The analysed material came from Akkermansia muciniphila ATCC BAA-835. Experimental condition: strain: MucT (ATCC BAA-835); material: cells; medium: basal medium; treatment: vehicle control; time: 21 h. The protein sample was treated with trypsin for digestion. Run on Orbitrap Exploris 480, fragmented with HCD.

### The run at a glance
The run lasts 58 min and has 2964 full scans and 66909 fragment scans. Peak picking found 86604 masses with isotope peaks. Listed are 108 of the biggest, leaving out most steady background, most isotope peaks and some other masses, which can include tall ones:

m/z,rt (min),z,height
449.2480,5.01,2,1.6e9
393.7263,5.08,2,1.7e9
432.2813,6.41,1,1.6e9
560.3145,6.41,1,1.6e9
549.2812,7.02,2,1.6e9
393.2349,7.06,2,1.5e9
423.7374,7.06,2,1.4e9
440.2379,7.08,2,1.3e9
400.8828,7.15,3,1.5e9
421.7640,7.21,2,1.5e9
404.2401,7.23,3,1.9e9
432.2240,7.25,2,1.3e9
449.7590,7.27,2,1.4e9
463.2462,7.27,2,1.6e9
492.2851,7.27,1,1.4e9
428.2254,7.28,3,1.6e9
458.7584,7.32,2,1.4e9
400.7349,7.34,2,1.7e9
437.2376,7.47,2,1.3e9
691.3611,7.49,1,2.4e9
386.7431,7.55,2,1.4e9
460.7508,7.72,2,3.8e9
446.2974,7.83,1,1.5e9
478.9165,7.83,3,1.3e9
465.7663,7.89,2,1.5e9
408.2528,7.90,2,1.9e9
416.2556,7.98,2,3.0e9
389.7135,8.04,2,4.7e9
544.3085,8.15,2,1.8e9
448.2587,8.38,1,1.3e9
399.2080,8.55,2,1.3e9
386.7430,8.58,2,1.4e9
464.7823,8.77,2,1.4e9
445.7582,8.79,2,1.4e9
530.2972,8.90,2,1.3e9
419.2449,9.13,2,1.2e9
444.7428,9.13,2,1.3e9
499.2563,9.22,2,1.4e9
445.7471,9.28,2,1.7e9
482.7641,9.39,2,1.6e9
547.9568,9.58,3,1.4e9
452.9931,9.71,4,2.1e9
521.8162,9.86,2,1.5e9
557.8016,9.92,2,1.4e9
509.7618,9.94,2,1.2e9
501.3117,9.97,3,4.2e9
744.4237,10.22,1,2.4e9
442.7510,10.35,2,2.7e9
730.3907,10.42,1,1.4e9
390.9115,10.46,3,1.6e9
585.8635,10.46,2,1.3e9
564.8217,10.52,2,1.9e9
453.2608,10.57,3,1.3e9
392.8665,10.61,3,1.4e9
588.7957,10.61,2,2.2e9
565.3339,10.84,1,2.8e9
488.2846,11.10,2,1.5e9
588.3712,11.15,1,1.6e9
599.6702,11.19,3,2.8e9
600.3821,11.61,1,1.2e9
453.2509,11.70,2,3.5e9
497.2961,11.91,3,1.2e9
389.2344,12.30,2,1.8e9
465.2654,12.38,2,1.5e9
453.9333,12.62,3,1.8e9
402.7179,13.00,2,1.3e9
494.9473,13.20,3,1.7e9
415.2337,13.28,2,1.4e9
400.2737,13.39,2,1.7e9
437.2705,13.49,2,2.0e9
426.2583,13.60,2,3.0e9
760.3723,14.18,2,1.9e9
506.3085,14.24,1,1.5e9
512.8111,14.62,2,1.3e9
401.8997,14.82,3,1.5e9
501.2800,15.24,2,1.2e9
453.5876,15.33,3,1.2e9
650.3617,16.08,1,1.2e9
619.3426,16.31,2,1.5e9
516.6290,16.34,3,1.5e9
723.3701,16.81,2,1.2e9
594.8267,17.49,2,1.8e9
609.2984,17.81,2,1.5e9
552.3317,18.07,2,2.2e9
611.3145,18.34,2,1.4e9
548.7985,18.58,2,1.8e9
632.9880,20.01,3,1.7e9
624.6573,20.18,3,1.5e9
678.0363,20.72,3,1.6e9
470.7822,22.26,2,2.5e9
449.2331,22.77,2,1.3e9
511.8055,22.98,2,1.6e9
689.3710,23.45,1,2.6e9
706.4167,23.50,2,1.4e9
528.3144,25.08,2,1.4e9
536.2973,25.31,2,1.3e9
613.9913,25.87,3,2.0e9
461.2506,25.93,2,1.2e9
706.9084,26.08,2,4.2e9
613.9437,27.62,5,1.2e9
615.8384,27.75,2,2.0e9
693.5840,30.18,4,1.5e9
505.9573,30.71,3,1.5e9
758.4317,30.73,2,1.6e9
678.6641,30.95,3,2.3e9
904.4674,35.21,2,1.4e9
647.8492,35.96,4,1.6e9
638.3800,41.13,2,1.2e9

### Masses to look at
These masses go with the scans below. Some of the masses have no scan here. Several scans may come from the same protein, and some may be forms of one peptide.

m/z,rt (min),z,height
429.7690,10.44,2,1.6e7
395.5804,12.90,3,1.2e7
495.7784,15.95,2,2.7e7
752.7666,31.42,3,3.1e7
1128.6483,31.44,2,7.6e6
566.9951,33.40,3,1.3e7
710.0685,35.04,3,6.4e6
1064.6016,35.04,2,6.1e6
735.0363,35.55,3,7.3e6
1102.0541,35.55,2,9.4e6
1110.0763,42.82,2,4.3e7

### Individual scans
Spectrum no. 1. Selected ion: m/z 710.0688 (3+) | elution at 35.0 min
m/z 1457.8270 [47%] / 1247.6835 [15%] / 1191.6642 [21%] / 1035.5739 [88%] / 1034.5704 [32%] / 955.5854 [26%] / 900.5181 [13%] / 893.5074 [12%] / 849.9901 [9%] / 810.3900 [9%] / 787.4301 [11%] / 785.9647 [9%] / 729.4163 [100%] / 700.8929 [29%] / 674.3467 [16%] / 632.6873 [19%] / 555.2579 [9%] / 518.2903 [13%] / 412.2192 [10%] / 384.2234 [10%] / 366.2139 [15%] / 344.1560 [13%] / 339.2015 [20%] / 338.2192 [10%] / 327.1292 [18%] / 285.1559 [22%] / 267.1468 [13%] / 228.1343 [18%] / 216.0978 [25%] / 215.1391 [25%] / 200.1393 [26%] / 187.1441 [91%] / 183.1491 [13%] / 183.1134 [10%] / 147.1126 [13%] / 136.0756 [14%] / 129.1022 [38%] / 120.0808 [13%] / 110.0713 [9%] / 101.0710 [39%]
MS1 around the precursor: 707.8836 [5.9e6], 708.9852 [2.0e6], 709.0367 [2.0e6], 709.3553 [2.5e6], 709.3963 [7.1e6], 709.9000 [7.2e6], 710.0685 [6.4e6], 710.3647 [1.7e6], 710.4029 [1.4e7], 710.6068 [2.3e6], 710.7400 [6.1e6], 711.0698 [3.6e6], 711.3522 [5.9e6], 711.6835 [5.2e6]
Rank 1: TLQSGAIPIYEPKLEELVK (90%)
From: UDP-glucose 6-dehydrogenase (Amuc_1435, B2UKY4)
Ions assigned: 101.0710 imm Q, 129.1022 y_1-H2O, 136.0756 imm Y, 147.1126 y_1, 187.1441 a_2, 215.1391 b_2, 216.0978 SGA internal, 339.2015 GAIP internal, 344.1560 QSGA internal, 412.2192 b_4-H2O, 729.4163 y_12^2, 785.9647 y_13^2, 849.9901 y_15^2, 893.5074 y_16^2, 955.5854 y_8, 1247.6835 y_10, 1457.8270 y_12
Further peaks fit a co-eluting peptide: QVGVPAIVVYMNK/2 at m/z 709.40, with 228.1343 b_2, 285.1559 b_3, 384.2234 b_4, 555.2579 y_4, 1034.5704 y_9

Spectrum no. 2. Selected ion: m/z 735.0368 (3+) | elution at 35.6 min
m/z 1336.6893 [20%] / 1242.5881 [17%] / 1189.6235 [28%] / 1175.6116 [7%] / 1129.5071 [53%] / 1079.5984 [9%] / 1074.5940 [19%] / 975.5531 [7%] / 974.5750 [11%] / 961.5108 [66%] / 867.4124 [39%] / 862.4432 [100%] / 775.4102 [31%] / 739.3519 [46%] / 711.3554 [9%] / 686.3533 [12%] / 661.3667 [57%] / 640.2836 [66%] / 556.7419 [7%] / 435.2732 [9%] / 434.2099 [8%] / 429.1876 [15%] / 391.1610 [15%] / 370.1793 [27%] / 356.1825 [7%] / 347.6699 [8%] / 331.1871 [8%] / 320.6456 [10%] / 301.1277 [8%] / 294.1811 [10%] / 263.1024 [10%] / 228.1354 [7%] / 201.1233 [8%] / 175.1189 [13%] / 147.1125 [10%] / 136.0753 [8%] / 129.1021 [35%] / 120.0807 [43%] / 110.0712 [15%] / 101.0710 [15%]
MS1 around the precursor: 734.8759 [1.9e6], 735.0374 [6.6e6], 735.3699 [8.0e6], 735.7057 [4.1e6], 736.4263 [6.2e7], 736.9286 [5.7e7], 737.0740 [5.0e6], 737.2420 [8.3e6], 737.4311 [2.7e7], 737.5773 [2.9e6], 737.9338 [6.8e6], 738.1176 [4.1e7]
Rank 1: HYAGPNVQFDIVSNPEFLR (99%)
From: UDP-glucose 6-dehydrogenase (Amuc_1435, B2UKY4)
Ions assigned: 101.0710 imm Q, 110.0712 imm H, 120.0807 imm F, 136.0753 imm Y, 175.1189 y_1, 228.1354 VQ internal, 263.1024 FD internal, 301.1277 b_2, 320.6456 b_6^2, 331.1871 y_5^2, 370.1793 b_7^2, 391.1610 QFD internal, 429.1876 b_4, 434.2099 b_8^2, 435.2732 y_3, 556.7419 b_10-NH3^2, 640.2836 b_6, 661.3667 y_5, 711.3554 a_7, 739.3519 b_7, 775.4102 y_6, 862.4432 y_7, 867.4124 b_8, 961.5108 y_8, 1074.5940 y_9, 1129.5071 b_10, 1189.6235 y_10, 1242.5881 b_11, 1336.6893 y_11

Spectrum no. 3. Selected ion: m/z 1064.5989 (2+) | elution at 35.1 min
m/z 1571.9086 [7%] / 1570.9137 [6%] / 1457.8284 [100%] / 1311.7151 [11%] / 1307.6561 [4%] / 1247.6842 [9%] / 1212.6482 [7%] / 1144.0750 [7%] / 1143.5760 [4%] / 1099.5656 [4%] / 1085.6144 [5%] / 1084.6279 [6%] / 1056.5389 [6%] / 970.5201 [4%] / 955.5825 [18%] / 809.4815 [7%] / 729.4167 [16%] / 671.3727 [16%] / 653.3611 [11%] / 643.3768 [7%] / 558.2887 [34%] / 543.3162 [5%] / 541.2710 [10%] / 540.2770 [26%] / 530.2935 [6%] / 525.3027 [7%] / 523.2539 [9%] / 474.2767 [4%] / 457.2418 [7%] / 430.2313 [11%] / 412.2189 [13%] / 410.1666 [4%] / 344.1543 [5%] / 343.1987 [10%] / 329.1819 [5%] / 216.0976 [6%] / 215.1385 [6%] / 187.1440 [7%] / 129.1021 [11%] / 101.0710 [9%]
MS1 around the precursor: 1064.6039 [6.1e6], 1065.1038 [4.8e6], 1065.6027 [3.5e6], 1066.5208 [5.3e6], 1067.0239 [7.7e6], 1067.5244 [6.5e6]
The same neutral mass as scan 1, at another charge and at about the same time. The peaks in common include scan 1's b_2, y_8, y_10, y_12 and y_12^2.
Rank 1: TLQSGAIPIYEPKLEELVK (90%)
From: UDP-glucose 6-dehydrogenase (Amuc_1435, B2UKY4)
Ions assigned: 101.0710 imm Q, 129.1021 y_1-H2O, 187.1440 a_2, 215.1385 b_2, 216.0976 QS internal, 329.1819 LQS internal, 343.1987 b_3, 344.1543 QSGA internal, 412.2189 b_4-H2O, 430.2313 b_4, 530.2935 a_6, 540.2770 b_6-H2O, 558.2887 b_6, 643.3768 a_7, 653.3611 b_7-H2O, 671.3727 b_7, 729.4167 y_12^2, 955.5825 y_8, 1084.6279 y_9, 1247.6842 y_10, 1457.8284 y_12, 1570.9137 y_13, 1571.9086 y_13 isotope

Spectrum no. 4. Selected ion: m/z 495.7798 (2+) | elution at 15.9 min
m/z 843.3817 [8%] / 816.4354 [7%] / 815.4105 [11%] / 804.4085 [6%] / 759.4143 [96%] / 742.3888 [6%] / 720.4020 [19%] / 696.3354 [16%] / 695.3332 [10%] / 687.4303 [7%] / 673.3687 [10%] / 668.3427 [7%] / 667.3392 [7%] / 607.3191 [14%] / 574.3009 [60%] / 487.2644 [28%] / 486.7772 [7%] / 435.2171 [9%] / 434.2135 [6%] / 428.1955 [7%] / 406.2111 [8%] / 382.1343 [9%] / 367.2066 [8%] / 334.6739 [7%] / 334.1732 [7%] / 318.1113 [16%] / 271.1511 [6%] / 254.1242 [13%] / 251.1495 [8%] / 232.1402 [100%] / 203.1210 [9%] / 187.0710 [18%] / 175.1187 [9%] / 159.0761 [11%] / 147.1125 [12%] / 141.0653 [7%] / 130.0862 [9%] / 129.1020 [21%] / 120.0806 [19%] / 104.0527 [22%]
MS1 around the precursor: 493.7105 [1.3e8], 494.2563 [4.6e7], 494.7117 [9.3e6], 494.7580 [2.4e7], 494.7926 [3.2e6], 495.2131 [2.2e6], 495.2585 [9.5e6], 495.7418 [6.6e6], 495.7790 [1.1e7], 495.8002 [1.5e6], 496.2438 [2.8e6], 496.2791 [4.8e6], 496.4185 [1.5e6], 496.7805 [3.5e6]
Rank 1: NRIIFDGR (99%)
From: UDP-glucose 6-dehydrogenase (Amuc_1435, B2UKY4)
Ions assigned: 120.0806 imm F, 175.1187 y_1, 232.1402 y_2, 254.1242 b_2-NH3, 271.1511 b_2, 367.2066 b_3-NH3, 487.2644 p-NH3^2, 607.3191 y_5, 720.4020 y_6, 742.3888 b_6-NH3, 759.4143 b_6, 816.4354 b_7

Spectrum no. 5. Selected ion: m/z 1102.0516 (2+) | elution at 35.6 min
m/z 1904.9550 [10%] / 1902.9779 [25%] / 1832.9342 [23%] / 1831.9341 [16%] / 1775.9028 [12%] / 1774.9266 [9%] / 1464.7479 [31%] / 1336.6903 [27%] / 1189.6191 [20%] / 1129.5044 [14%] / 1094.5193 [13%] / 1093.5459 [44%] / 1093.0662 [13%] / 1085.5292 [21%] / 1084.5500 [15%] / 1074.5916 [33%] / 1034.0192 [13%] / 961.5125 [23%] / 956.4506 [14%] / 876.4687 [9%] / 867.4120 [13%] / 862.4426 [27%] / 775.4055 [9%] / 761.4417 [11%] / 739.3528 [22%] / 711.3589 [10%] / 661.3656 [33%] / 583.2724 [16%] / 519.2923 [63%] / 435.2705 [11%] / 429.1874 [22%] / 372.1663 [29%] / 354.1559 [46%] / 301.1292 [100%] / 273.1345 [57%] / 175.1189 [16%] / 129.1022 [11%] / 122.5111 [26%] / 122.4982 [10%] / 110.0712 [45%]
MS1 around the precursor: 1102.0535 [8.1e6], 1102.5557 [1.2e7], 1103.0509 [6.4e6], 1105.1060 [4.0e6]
Same neutral mass as scan 2, in a different charge state and at about the same time. Recurring here: that scan's y_3, y_5, y_6, y_7, y_8, y_9, y_10 and y_11.
Rank 1: HYAGPNVQFDIVSNPEFLR (99%)
From: UDP-glucose 6-dehydrogenase (Amuc_1435, B2UKY4)
Ions assigned: 110.0712 imm H, 175.1189 y_1, 273.1345 a_2, 301.1292 b_2, 354.1559 b_3-H2O, 372.1663 b_3, 429.1874 b_4, 435.2705 y_3, 661.3656 y_5, 711.3589 a_7, 739.3528 b_7, 775.4055 y_6, 862.4426 y_7, 867.4120 b_8, 961.5125 y_8, 1074.5916 y_9, 1093.5459 p-NH3^2, 1129.5044 b_10, 1189.6191 y_10, 1336.6903 y_11, 1464.7479 y_12, 1774.9266 y_15, 1831.9341 y_16, 1832.9342 y_16 isotope, 1902.9779 y_17

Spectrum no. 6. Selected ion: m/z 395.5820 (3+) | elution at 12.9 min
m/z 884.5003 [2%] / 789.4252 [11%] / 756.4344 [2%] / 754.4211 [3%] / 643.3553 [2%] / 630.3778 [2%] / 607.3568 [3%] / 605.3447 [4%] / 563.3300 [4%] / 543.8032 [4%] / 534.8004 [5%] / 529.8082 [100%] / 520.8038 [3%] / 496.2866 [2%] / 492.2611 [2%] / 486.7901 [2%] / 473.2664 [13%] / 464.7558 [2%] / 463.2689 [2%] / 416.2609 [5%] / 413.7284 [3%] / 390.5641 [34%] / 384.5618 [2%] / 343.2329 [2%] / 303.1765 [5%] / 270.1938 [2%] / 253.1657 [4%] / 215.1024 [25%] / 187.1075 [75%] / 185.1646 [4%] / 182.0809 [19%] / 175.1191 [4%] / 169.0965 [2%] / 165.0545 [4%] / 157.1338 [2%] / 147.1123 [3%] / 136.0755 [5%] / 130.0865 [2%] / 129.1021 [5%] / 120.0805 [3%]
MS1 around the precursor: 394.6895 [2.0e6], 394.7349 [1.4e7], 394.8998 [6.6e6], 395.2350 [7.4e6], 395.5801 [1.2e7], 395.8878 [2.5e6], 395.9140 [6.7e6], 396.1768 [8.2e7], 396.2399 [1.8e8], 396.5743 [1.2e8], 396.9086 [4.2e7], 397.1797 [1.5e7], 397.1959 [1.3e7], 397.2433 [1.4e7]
Rank 1: VIVDKSTVPVK (90%)
From: UDP-glucose 6-dehydrogenase (Amuc_1435, B2UKY4)
Ions assigned: 129.1021 y_1-H2O, 130.0865 y_1-NH3, 147.1123 y_1, 185.1646 a_2, 343.2329 y_3, 486.7901 y_9^2, 630.3778 y_6

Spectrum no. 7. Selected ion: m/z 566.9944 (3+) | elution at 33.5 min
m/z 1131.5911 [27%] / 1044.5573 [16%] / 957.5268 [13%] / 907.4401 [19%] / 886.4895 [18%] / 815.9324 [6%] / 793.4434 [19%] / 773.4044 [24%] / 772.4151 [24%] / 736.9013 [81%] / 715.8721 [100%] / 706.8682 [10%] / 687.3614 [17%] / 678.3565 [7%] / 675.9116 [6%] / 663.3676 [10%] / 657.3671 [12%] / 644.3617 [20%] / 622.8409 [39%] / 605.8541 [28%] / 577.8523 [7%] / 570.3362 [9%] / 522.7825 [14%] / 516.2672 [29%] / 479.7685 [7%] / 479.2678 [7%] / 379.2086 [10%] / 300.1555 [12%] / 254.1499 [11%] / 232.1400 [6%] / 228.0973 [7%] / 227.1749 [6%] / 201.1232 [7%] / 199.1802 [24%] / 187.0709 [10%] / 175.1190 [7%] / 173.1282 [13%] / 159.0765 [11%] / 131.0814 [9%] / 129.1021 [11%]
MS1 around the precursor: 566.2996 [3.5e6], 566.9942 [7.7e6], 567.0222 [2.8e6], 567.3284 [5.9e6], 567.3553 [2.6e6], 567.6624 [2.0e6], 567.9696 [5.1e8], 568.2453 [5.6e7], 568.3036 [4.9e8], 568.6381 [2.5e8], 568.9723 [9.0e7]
Rank 1: IIFDGRNILSPANLR (75%) / IIFDGRNILSPANIR (20%)
Mass alone cannot separate the I and L versions.
From: UDP-glucose 6-dehydrogenase (Amuc_1435, B2UKY4)
Ions assigned for the first candidate: 175.1190 y_1, 199.1802 a_2, 227.1749 b_2, 570.3362 y_5, 605.8541 y_11^2, 657.3671 y_6, 663.3676 y_12^2, 736.9013 y_13^2, 793.4434 y_14^2
Further peaks fit a co-eluting peptide: ASLGEISSALEKHFGR/3 at m/z 567.97, with 159.0765 b_2, 232.1400 y_2, 379.2086 y_3, 516.2672 y_4, 644.3617 y_5, 773.4044 y_6, 886.4895 y_7, 957.5268 y_8, 1044.5573 y_9, 1131.5911 y_10

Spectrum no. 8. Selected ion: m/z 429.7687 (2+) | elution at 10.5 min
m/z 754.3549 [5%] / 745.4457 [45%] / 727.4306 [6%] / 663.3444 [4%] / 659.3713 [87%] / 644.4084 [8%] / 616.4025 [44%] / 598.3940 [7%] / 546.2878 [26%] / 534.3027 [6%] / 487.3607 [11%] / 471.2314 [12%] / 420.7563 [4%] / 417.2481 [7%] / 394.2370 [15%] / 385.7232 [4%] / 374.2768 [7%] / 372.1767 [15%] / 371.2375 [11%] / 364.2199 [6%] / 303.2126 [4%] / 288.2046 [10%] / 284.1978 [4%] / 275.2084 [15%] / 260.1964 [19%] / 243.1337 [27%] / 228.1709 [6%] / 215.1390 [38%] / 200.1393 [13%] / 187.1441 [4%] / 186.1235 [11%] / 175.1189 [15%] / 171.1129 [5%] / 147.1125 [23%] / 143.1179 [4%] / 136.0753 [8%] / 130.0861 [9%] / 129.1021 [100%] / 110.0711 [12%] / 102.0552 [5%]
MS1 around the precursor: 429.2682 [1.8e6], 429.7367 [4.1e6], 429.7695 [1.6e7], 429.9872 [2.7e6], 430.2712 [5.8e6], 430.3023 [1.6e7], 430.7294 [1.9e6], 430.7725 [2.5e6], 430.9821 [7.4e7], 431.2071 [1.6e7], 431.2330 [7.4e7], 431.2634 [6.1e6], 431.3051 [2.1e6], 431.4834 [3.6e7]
Rank 1: LEELVKK (99%)
From: UDP-glucose 6-dehydrogenase (Amuc_1435, B2UKY4)
Ions assigned: 102.0552 imm E, 129.1021 y_1-H2O, 130.0861 y_1-NH3, 147.1125 y_1, 215.1390 a_2, 243.1337 b_2, 275.2084 y_2, 364.2199 y_6-H2O^2, 372.1767 b_3, 374.2768 y_3, 487.3607 y_4, 598.3940 y_5-H2O, 616.4025 y_5, 727.4306 y_6-H2O, 745.4457 y_6

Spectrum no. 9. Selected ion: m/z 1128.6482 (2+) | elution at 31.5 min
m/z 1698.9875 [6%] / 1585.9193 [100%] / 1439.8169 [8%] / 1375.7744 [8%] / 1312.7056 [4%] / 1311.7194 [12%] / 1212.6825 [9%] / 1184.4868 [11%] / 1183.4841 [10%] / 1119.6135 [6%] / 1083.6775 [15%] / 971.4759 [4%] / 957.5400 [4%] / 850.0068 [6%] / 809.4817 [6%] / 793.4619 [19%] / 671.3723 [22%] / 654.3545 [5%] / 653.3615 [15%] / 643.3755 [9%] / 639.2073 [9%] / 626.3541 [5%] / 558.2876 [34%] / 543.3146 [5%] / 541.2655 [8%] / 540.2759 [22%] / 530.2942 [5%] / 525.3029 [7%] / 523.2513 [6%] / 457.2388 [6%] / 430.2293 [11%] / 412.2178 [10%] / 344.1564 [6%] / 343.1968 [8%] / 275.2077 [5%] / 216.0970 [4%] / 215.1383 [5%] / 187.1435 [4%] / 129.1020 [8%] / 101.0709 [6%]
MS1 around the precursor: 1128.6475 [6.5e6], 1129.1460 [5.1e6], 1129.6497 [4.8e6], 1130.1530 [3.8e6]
Relative to scan 1, this peptide measures about 128.10 Da heavier. Recurring here: that scan's b_2. Moved by the same mass, divided by the ion's charge: that scan's y_1 to 275.2077 (y_2 here), y_8 to 1083.6775 (y_9 here), y_10 to 1375.7744 (y_11 here), y_12 to 1585.9193 (y_13 here), y_12^2 to 793.4619 (y_13^2 here).
Rank 1: TLQSGAIPIYEPKLEELVKK (90%)
From: UDP-glucose 6-dehydrogenase (Amuc_1435, B2UKY4)
Ions assigned: 101.0709 imm Q, 129.1020 y_1-H2O, 187.1435 a_2, 215.1383 b_2, 216.0970 QS internal, 275.2077 y_2, 343.1968 b_3, 344.1564 QSGA internal, 412.2178 b_4-H2O, 430.2293 b_4, 530.2942 a_6, 540.2759 b_6-H2O, 541.2655 b_6-NH3, 558.2876 b_6, 643.3755 a_7, 653.3615 b_7-H2O, 671.3723 b_7, 793.4619 y_13^2, 850.0068 y_14^2, 1083.6775 y_9, 1375.7744 y_11, 1585.9193 y_13, 1698.9875 y_14

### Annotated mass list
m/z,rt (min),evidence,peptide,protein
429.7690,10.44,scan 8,LEELVKK,UDP-glucose 6-dehydrogenase (B2UKY4)
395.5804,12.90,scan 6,VIVDKSTVPVK,UDP-glucose 6-dehydrogenase (B2UKY4)
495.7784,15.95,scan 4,NRIIFDGR,UDP-glucose 6-dehydrogenase (B2UKY4)
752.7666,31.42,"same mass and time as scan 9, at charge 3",TLQSGAIPIYEPKLEELVKK,UDP-glucose 6-dehydrogenase (B2UKY4)
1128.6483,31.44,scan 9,TLQSGAIPIYEPKLEELVKK,UDP-glucose 6-dehydrogenase (B2UKY4)
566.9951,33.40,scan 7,IIFDGRNILSPANLR (I or L uncertain),UDP-glucose 6-dehydrogenase (B2UKY4)
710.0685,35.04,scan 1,TLQSGAIPIYEPKLEELVK,UDP-glucose 6-dehydrogenase (B2UKY4)
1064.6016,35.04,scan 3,TLQSGAIPIYEPKLEELVK,UDP-glucose 6-dehydrogenase (B2UKY4)
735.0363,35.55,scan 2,HYAGPNVQFDIVSNPEFLR,UDP-glucose 6-dehydrogenase (B2UKY4)
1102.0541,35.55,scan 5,HYAGPNVQFDIVSNPEFLR,UDP-glucose 6-dehydrogenase (B2UKY4)
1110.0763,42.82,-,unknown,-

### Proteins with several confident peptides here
- Scans 1, 2, 3, 4, 5, 6, 7, 8 and 9: 7 peptides of UDP-glucose 6-dehydrogenase (Amuc_1435, B2UKY4). These scans cover residues 38-57, 118-128, 139-157 and 407-423 of its 440 residues.